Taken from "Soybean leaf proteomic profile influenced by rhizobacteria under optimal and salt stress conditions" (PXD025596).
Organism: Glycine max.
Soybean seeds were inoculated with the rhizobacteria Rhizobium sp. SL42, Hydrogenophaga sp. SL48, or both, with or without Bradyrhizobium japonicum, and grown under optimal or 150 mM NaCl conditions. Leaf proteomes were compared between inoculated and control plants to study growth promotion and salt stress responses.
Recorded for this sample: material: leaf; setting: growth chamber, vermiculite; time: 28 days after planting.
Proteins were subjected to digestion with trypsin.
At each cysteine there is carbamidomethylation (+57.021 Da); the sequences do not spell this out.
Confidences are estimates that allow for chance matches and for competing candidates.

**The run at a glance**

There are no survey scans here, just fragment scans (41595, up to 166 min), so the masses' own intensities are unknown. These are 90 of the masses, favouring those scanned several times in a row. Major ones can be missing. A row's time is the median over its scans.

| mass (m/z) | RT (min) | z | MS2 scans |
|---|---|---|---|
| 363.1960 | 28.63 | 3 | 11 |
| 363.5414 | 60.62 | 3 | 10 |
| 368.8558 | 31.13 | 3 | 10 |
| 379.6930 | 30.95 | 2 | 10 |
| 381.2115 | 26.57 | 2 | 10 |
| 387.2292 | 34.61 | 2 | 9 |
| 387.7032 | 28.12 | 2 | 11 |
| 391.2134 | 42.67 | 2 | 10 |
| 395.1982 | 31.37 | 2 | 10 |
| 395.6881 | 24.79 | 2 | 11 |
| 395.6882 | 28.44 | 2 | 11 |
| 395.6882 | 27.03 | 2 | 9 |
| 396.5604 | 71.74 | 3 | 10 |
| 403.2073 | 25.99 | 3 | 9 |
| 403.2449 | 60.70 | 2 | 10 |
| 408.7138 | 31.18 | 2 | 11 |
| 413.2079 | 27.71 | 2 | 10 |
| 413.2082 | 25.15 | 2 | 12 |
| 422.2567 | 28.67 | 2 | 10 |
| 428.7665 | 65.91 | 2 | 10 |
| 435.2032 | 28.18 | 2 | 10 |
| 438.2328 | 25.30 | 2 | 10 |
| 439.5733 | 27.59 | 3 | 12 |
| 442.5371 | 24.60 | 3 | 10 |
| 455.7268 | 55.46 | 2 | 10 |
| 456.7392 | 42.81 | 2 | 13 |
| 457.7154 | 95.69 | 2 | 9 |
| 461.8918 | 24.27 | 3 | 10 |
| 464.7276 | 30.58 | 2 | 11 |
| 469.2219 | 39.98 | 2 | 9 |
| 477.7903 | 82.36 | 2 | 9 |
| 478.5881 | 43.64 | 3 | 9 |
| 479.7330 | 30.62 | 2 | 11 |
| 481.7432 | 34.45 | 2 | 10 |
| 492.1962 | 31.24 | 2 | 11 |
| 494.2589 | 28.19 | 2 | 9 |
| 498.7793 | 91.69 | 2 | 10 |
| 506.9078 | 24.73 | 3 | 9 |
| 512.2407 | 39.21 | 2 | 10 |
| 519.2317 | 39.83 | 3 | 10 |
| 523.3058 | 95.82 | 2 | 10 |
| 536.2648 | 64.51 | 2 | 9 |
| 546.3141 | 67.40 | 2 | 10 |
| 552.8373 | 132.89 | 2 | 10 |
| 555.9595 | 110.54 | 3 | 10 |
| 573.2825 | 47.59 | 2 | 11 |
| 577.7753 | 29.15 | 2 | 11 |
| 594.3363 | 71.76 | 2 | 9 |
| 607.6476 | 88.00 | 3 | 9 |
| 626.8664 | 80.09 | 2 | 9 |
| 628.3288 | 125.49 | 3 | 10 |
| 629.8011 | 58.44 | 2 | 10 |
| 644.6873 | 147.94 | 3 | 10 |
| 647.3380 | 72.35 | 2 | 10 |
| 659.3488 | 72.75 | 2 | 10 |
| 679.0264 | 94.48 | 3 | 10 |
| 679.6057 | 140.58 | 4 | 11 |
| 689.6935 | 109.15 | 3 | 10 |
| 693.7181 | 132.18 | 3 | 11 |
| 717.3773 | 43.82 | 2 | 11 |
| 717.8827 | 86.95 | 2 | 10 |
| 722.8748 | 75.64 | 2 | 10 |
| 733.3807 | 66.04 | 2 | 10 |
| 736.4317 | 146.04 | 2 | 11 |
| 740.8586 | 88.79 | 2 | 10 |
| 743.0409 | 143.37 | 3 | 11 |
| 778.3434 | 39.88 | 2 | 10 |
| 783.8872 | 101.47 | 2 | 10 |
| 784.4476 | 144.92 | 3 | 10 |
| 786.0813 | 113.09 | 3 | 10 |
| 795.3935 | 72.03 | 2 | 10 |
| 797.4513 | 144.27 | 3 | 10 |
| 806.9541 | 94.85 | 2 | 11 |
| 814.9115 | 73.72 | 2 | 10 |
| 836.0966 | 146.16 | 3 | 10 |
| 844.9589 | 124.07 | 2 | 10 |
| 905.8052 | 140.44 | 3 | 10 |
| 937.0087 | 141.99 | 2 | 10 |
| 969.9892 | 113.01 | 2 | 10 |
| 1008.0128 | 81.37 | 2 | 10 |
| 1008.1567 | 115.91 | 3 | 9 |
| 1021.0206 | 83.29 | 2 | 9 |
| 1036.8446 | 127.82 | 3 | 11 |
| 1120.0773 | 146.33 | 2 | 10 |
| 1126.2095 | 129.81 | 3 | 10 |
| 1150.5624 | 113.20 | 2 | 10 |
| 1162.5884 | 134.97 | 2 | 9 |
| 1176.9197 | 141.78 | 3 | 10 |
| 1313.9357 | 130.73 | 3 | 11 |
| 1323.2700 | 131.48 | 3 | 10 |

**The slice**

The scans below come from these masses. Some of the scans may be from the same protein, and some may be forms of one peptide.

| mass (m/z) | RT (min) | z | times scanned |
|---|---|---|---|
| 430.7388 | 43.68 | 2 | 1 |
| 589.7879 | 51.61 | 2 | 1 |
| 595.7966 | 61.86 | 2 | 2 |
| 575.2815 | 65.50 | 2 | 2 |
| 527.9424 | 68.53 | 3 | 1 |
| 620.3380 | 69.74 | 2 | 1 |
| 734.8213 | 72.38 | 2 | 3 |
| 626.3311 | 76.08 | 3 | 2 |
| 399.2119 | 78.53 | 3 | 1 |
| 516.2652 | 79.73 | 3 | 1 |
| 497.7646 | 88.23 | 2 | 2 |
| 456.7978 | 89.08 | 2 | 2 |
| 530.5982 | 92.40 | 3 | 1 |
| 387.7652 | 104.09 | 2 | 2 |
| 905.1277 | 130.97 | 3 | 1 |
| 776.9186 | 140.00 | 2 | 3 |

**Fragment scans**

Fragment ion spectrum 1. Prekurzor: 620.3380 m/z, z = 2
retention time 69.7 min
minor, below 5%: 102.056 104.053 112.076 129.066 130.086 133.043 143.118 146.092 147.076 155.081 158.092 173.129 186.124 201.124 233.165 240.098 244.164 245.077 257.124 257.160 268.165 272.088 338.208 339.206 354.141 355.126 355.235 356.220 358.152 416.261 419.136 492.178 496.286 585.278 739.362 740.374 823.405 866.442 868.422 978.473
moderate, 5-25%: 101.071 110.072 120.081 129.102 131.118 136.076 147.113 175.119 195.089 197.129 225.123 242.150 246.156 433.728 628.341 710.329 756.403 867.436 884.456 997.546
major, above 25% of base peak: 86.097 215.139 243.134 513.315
Suggested sequence: ELLQQDPGLAR (confidence 99%)
Peak identities: imm. L/I at 86.10 | imm. Q at 101.07 | a1 at 102.06 | internal PG at 155.08 | y1-17 at 158.09 | y1 at 175.12 | a2 at 215.14 | b2-18 at 225.12 | internal LQ at 242.15 | b2 at 243.13 | y2 at 246.16 | internal QQ at 257.12 | y5^2+ at 257.16 | internal PGL at 268.17 | b3-18 at 338.21 | internal LLQ at 355.24 | b3 at 356.22 | y4 at 416.26 | y8-18^2+ at 433.73 | y5-17 at 496.29 | y5 at 513.32 | y6 at 628.34 | b6-17 at 710.33 | y7 at 756.40 | y8-18 at 866.44 | y8-17 at 867.44 | y8 at 884.46 | y9 at 997.55

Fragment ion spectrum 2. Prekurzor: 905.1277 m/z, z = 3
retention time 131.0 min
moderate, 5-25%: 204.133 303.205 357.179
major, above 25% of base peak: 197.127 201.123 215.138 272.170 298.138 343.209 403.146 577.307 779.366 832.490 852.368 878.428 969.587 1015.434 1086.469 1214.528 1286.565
Suggested sequence: LTYKPVVGTLQDLAQAYCDSFAPR (confidence 90%)
Peak identities: b2-18 at 197.13 | b2 at 215.14 | y2 at 272.17 | y3 at 343.21 | internal LQD at 357.18 | y5 at 577.31 | y7 at 852.37 | y8 at 1015.43 | y9 at 1086.47 | y10 at 1214.53

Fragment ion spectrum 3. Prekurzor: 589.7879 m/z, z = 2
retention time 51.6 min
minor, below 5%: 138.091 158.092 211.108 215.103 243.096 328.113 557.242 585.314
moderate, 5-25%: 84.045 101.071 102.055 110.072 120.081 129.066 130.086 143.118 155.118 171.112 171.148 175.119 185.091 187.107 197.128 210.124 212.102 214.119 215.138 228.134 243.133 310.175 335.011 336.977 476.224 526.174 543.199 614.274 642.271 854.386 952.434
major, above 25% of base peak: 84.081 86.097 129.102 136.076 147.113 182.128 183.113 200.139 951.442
Suggested sequence: QVPDDTNVYK (confidence 90%)
Peak identities: imm. Q-17 at 84.05 | imm. K-17 at 84.08 | a1 at 101.07 | y1-18 at 129.10 | y1-17 at 130.09 | imm. Y at 136.08 | y1 at 147.11 | internal VP at 197.13 | a2 at 200.14 | b2-18 at 210.12 | b2-17 at 211.11 | internal NV at 214.12 | b2 at 228.13 | y2 at 310.18 | internal PDD at 328.11 | y8^2+ at 476.22 | internal PDDTNV at 642.27 | y7 at 854.39 | y8 at 951.44

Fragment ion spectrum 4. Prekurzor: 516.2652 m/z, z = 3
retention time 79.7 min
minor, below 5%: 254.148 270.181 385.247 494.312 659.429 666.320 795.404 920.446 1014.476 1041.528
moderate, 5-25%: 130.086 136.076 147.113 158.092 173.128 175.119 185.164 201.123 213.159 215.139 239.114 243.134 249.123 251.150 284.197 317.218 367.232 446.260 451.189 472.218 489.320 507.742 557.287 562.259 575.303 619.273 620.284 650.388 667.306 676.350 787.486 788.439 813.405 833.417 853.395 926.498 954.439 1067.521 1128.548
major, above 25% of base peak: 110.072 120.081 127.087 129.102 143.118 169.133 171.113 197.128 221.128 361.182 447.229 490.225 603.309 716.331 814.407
Suggested sequence: AVTFSDLHTEEGIK (confidence 99%)
Peak identities: imm. H at 110.07 | imm. F at 120.08 | y1-18 at 129.10 | y1-17 at 130.09 | a2 at 143.12 | y1 at 147.11 | b2 at 171.11 | b3-18 at 254.15 | y3 at 317.22 | y4 at 446.26 | y5-18 at 557.29 | y5 at 575.30 | y6 at 676.35 | y7-18 at 795.40 | y7 at 813.41 | y8 at 926.50 | y9 at 1041.53 | y10 at 1128.55

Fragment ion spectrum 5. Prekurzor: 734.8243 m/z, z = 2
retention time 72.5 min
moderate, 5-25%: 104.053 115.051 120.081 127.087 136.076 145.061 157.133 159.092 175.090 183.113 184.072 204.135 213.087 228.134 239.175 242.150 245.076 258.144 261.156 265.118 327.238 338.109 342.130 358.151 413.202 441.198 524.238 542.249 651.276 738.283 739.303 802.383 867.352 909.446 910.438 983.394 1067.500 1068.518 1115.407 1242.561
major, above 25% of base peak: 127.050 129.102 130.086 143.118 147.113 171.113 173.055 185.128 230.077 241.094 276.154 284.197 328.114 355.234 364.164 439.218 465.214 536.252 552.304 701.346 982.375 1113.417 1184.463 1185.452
Suggested sequence: GDGGDGTGNWIYEK (confidence 99%)
Peak identities: y1-18 at 129.10 | y1-17 at 130.09 | imm. Y at 136.08 | a2 at 145.06 | y1 at 147.11 | imm. W at 159.09 | b2 at 173.06 | b3 at 230.08 | y2-18 at 258.14 | y2 at 276.15 | internal GNW at 358.15 | y3 at 439.22 | y4 at 552.30 | y7 at 909.45

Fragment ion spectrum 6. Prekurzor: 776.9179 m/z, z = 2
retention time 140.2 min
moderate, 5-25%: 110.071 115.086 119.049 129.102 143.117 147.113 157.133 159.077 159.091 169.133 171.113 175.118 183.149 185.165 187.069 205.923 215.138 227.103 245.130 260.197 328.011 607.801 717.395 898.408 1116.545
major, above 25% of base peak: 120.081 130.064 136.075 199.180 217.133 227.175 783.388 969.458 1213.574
Suggested sequence: LILPFADQFWFR (confidence 99%)
Peak identities: imm. F at 120.08 | internal AD-28 at 159.08 | imm. W at 159.09 | y1 at 175.12 | internal AD at 187.07 | a2 at 199.18 | internal PF-28 at 217.13 | b2 at 227.18 | internal PF at 245.13 | y5 at 783.39 | y6 at 898.41 | y7 at 969.46 | y8 at 1116.55 | y9 at 1213.57

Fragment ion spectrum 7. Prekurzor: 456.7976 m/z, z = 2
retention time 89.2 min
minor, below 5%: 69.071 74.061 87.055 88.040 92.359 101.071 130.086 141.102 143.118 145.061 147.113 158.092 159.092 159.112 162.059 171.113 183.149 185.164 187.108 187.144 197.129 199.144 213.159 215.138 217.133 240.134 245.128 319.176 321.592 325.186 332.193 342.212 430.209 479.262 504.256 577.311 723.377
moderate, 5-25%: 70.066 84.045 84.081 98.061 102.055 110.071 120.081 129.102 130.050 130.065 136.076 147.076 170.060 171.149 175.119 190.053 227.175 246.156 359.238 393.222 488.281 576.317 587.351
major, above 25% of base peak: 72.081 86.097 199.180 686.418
Suggested sequence: LIVVEALR (confidence 98%)
Peak identities: imm. V at 72.08 | imm. E-18 at 84.05 | imm. L/I at 86.10 | imm. E at 102.06 | y1-17 at 158.09 | internal VV-28 at 171.15 | y1 at 175.12 | internal IV-28 at 185.16 | internal VV at 199.14 | a2 at 199.18 | internal IV at 213.16 | b2 at 227.18 | y3-17 at 342.21 | y3 at 359.24 | y4 at 488.28 | y5 at 587.35 | y6 at 686.42

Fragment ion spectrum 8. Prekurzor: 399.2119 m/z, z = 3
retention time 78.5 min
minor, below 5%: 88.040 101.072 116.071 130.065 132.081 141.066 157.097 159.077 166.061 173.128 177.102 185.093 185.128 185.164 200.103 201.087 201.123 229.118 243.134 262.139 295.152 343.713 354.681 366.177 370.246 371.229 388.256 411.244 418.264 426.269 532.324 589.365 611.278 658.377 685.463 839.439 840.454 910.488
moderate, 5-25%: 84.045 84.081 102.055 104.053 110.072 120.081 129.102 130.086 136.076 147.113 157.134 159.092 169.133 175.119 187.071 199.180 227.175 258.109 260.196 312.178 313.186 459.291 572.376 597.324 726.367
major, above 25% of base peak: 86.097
Suggested sequence: VGEALEWVHR (confidence 99%)
Peak identities: imm. E-18 at 84.05 | imm. L/I at 86.10 | imm. E at 102.06 | imm. H at 110.07 | a2 at 129.10 | b2 at 157.10 | internal AL-28 at 157.13 | internal GE-28 at 159.08 | imm. W at 159.09 | y1 at 175.12 | internal AL at 185.13 | internal GE at 187.07 | internal EA at 201.09 | internal LE at 243.13 | internal GEA at 258.11 | y2-17 at 295.15 | y2 at 312.18 | y5-18^2+ at 354.68 | y3 at 411.24 | y4 at 597.32 | y5 at 726.37 | y7 at 910.49

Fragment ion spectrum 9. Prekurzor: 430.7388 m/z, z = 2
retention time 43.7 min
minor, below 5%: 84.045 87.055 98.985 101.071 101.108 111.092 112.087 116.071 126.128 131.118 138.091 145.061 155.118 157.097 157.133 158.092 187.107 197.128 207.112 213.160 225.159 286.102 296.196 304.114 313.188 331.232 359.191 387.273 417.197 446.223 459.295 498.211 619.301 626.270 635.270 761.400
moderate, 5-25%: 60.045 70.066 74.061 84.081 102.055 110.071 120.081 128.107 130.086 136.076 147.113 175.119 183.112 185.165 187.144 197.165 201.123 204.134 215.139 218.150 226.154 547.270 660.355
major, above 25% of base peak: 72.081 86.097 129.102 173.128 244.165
Suggested sequence: VTLTSDPK (confidence 99%)
Peak identities: imm. S at 60.05 | imm. P at 70.07 | imm. V at 72.08 | imm. T at 74.06 | imm. K-17 at 84.08 | imm. L/I at 86.10 | imm. K at 101.11 | y1-18 at 129.10 | y1-17 at 130.09 | y1 at 147.11 | a2 at 173.13 | b2-18 at 183.11 | internal TL-28 at 187.14 | internal TL-18 at 197.13 | b2 at 201.12 | internal TL at 215.14 | y2-18 at 226.15 | y2 at 244.17 | internal TSD-18 at 286.10 | b3-18 at 296.20 | internal TSD at 304.11 | y3 at 359.19 | internal LTSD at 417.20 | y4 at 446.22 | y5 at 547.27 | y6 at 660.36 | y7 at 761.40

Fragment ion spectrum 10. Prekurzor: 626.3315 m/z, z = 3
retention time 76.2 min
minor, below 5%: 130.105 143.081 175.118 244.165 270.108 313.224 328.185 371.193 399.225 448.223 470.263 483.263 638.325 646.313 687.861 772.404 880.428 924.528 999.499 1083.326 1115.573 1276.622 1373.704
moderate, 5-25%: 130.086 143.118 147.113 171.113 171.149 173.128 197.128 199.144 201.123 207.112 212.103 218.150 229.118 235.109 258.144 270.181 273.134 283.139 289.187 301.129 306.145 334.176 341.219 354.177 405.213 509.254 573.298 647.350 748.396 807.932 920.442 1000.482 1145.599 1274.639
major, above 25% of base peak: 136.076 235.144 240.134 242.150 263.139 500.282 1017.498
Suggested sequence: VYAAVVEKPGDTFPNAAK (confidence 99%)
Peak identities: y1-17 at 130.09 | imm. Y at 136.08 | internal AA at 143.08 | internal AV-28 at 143.12 | y1 at 147.11 | internal AV at 171.11 | internal VV-28 at 171.15 | internal VV at 199.14 | y2-17 at 201.12 | internal YA-28 at 207.11 | internal PN at 212.10 | y2 at 218.15 | internal VE at 229.12 | internal YA at 235.11 | a2 at 235.14 | internal EK-18 at 240.13 | internal AAV at 242.15 | internal EK at 258.14 | b2 at 263.14 | internal PGD at 270.11 | internal AVV at 270.18 | internal PNA at 283.14 | y3 at 289.19 | internal YAA at 306.15 | internal VVE at 328.19 | b3 at 334.18 | internal AAVV at 341.22 | internal PNAA at 354.18 | internal AVVE at 399.23 | b4 at 405.21 | b9-18^2+ at 470.26 | y5 at 500.28 | y10^2+ at 509.25 | y11^2+ at 573.30 | y6 at 647.35 | y7 at 748.40 | y15^2+ at 772.40 | y16^2+ at 807.93 | y9 at 920.44 | y10 at 1017.50 | y11 at 1145.60 | y12 at 1274.64 | y13 at 1373.70

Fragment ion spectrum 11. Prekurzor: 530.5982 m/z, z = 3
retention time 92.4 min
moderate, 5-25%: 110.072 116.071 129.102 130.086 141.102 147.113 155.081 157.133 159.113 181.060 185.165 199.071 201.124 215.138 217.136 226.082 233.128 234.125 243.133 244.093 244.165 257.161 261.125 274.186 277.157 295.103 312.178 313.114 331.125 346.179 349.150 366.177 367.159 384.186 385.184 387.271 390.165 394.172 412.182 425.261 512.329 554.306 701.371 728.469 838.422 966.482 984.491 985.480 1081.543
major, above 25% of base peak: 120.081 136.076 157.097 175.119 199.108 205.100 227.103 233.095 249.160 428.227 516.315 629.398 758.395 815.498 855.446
Suggested sequence: TMIYPEPGFELHR (confidence 99%)
Peak identities: imm. H at 110.07 | imm. F at 120.08 | imm. Y at 136.08 | internal PG at 155.08 | y1 at 175.12 | internal PE-28 at 199.11 | a2 at 205.10 | internal EL-28 at 215.14 | internal PE at 227.10 | b2 at 233.10 | internal YP-28 at 233.13 | internal EL at 243.13 | internal IY-28 at 249.16 | internal YP at 261.13 | internal IY at 277.16 | y2 at 312.18 | b3 at 346.18 | internal YPE at 390.17 | y3 at 425.26 | y7^2+ at 428.23 | y4 at 554.31 | y5 at 701.37 | y6 at 758.40 | y7-17 at 838.42 | y7 at 855.45 | y8-18 at 966.48 | y8 at 984.49 | y9 at 1081.54

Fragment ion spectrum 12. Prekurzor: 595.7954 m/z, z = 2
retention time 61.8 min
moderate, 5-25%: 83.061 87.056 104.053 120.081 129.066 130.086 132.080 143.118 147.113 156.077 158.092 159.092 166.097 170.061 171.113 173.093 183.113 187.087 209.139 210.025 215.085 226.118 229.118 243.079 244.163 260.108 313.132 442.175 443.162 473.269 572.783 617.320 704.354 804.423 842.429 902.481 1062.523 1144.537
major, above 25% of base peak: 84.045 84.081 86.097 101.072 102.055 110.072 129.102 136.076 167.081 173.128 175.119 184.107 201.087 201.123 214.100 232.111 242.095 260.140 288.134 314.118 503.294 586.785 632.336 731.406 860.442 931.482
Suggested sequence: QMAEVETNLR (confidence 99%)
Peak identities: imm. E-18 at 84.05 | imm. L/I at 86.10 | imm. N at 87.06 | a1 at 101.07 | imm. E at 102.06 | imm. M at 104.05 | y1-17 at 158.09 | internal AE-28 at 173.09 | y1 at 175.12 | internal AE at 201.09 | internal EV-28 at 201.12 | internal EV at 229.12 | a2 at 232.11 | b2-18 at 242.10 | b2-17 at 243.08 | b2 at 260.11 | b3-18 at 313.13 | b3-17 at 314.12 | b4-18 at 442.18 | b4-17 at 443.16 | y4 at 503.29 | p-18^2+ at 586.79 | y5 at 632.34 | y6 at 731.41 | y7-18 at 842.43 | y7 at 860.44 | y8 at 931.48 | y9 at 1062.52

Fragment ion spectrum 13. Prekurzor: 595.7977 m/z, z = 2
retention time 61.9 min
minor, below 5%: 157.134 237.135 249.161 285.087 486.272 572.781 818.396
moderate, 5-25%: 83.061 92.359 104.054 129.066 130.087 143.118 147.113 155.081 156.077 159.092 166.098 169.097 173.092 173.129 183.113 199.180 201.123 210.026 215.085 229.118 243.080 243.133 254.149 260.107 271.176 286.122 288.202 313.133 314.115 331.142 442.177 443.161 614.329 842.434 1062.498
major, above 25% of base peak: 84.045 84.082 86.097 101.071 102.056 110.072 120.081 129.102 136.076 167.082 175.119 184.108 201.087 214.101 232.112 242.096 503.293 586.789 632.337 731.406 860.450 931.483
The same precursor as scan 12 and at about the same time. Shared peaks include scan 12's b2, y1, y4, y5, y6, y7 and y8.
Suggested sequence: QMAEVETNLR (confidence 99%)
Peak identities: imm. E-18 at 84.05 | imm. L/I at 86.10 | a1 at 101.07 | imm. E at 102.06 | imm. M at 104.05 | internal AE-28 at 173.09 | y1 at 175.12 | internal AE at 201.09 | internal EV-28 at 201.12 | internal EV at 229.12 | a2 at 232.11 | b2-18 at 242.10 | b2-17 at 243.08 | b2 at 260.11 | y2-17 at 271.18 | y2 at 288.20 | b3-18 at 313.13 | b3-17 at 314.12 | b3 at 331.14 | b4-18 at 442.18 | b4-17 at 443.16 | y4-17 at 486.27 | y4 at 503.29 | p-18^2+ at 586.79 | y5-18 at 614.33 | y5 at 632.34 | y6 at 731.41 | y7-18 at 842.43 | y7 at 860.45 | y8 at 931.48

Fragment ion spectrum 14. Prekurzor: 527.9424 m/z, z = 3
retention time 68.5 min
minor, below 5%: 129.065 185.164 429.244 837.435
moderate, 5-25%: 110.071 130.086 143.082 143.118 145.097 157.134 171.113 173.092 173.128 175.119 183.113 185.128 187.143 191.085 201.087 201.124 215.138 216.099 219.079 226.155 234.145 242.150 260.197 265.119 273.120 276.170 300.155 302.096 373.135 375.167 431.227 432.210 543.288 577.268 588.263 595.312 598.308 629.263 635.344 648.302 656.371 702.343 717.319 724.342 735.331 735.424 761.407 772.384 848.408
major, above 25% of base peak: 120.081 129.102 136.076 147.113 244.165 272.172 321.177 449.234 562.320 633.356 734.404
Suggested sequence: FKDGEASITALQSSK (confidence 99%)
Peak identities: imm. F at 120.08 | y1-18 at 129.10 | y1-17 at 130.09 | y1 at 147.11 | b4-17^2+ at 216.10 | y2 at 234.15 | b2 at 276.17 | internal DGE at 302.10 | y3 at 321.18 | internal DGEA at 373.14 | y4-18 at 431.23 | y4-17 at 432.21 | y4 at 449.23 | y5 at 562.32 | y6 at 633.36 | b6 at 648.30 | b7-18 at 717.32 | y7 at 734.40 | b7 at 735.33 | b8 at 848.41

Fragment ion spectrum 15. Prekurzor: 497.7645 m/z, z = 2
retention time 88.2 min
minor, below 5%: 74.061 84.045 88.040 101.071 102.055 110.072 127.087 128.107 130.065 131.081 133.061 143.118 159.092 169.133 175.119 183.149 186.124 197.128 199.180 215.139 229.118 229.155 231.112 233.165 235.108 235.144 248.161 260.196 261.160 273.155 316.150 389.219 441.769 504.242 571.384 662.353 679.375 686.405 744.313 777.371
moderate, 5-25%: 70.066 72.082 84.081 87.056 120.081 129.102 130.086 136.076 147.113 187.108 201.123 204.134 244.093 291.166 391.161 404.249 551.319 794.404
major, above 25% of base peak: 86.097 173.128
Suggested sequence: SLDQFLSGK (confidence 99%)
Peak identities: imm. Q-17 at 84.05 | imm. K-17 at 84.08 | imm. L/I at 86.10 | imm. D at 88.04 | imm. Q at 101.07 | imm. F at 120.08 | y1-18 at 129.10 | y1-17 at 130.09 | y1 at 147.11 | a2 at 173.13 | y2-18 at 186.12 | y2-17 at 187.11 | b2 at 201.12 | y2 at 204.13 | internal LD at 229.12 | internal FL-28 at 233.17 | internal DQ at 244.09 | internal FL at 261.16 | y3-18 at 273.16 | y3 at 291.17 | b3 at 316.15 | internal QFL at 389.22 | internal DQF at 391.16 | y4 at 404.25 | internal LDQF at 504.24 | y5 at 551.32 | y6-17 at 662.35 | y6 at 679.38 | y7-17 at 777.37 | y7 at 794.40

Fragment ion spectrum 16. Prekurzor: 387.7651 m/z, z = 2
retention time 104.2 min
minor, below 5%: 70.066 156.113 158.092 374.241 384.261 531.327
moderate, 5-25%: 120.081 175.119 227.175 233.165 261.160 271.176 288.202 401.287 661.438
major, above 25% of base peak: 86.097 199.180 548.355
Suggested sequence: no reliable match

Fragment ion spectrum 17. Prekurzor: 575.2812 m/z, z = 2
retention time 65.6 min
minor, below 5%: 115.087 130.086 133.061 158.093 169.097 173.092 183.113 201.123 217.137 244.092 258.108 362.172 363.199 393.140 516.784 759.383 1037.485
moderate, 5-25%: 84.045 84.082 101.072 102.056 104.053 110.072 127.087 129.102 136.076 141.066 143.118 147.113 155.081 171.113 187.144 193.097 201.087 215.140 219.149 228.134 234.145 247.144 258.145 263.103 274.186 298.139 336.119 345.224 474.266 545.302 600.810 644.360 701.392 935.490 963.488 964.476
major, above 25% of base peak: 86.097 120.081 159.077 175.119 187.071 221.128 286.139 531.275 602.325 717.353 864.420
Suggested sequence: GEVFDGAEAVR (confidence 99%)
Peak identities: imm. E-18 at 84.05 | imm. E at 102.06 | imm. F at 120.08 | internal AV-28 at 143.12 | y1-17 at 158.09 | a2 at 159.08 | internal AV at 171.11 | internal AE-28 at 173.09 | y1 at 175.12 | b2 at 187.07 | internal AE at 201.09 | internal VF-28 at 219.15 | internal DGA at 244.09 | internal VF at 247.14 | internal GAE at 258.11 | a3 at 258.15 | internal FD at 263.10 | y2 at 274.19 | b3 at 286.14 | y3 at 345.22 | internal VFD at 362.17 | y4 at 474.27 | y5 at 545.30 | y6 at 602.33 | y7 at 717.35 | y8 at 864.42 | y9 at 963.49

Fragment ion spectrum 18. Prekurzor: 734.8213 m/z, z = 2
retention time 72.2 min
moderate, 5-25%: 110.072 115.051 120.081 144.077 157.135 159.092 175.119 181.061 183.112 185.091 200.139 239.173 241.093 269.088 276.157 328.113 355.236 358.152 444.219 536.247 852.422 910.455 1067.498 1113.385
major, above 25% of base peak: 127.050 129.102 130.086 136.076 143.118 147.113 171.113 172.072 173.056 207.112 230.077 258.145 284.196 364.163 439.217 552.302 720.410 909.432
Same precursor as scan 5 and at about the same time. The peaks in common include scan 5's b2, b3, y1, y2, y3 and y4.
Suggested sequence: GDGGDGTGNWIYEK (confidence 99%)
Peak identities: internal GG at 115.05 | y1-18 at 129.10 | y1-17 at 130.09 | imm. Y at 136.08 | internal GN-28 at 144.08 | y1 at 147.11 | imm. W at 159.09 | internal GN at 172.07 | b2 at 173.06 | b3 at 230.08 | y2-18 at 258.15 | b4-18 at 269.09 | y2 at 276.16 | internal GNW at 358.15 | y3 at 439.22 | y4 at 552.30 | y6 at 852.42

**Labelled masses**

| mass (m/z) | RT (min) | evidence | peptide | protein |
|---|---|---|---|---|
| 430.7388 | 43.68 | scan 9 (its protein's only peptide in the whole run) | VTLTSDPK | Ubiquitin-fold modifier 1 (I1MAL3) (rests on one peptide) |
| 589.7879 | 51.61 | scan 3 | QVPDDTNVYK | Prefoldin subunit 1 (A0A0R4J5B2) |
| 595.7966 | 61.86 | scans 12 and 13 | QMAEVETNLR | Prefoldin subunit 1 (A0A0R4J5B2) |
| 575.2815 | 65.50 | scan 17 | GEVFDGAEAVR | Delta(24)-sterol reductase (I1LPL0) |
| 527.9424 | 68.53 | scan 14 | FKDGEASITALQSSK | Prefoldin subunit 1 (A0A0R4J5B2) |
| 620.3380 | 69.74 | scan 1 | ELLQQDPGLAR | Prefoldin subunit 1 (A0A0R4J5B2) |
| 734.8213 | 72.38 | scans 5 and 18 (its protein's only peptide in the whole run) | GDGGDGTGNWIYEK | Photosynthetic NDH subcomplex B 4 (I1JWT6) (rests on one peptide) |
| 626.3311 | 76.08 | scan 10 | VYAAVVEKPGDTFPNAAK | ELF1B |
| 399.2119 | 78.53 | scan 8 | VGEALEWVHR | a variant or close relative of Delta(24)-sterol reductase (I1LPL0) |
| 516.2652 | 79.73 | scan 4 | AVTFSDLHTEEGIK | ELF1B |
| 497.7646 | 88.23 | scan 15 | SLDQFLSGK | ELF1B |
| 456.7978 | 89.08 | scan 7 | LIVVEALR | CYP97B2 |
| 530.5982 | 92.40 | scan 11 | TMIYPEPGFELHR | Delta(24)-sterol reductase (I1LPL0) |
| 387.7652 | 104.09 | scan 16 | not assigned | - |
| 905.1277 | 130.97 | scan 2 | LTYKPVVGTLQDLAQAYCDSFAPR | Delta(24)-sterol reductase (I1LPL0) |
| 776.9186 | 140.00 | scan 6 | LILPFADQFWFR | Delta(24)-sterol reductase (I1LPL0) |

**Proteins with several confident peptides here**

- Scans 1, 3, 12, 13 and 14: 4 peptides of Prefoldin subunit 1 (LOC100306096, A0A0R4J5B2). These scans cover residues 50-59, 81-95 and 101-121 of its 129 residues.
- Scans 2, 6, 8, 11 and 17: 5 peptides of Delta(24)-sterol reductase (LOC100814521, I1LPL0) or of its close relatives.
- Scans 4, 10 and 15: 3 peptides of Translation elongation factor EF1B beta/delta subunit guanine nucleotide exchange domain-containing protein (ELF1B, C6T034). These scans cover residues 2-24 and 39-56 of its 223 residues.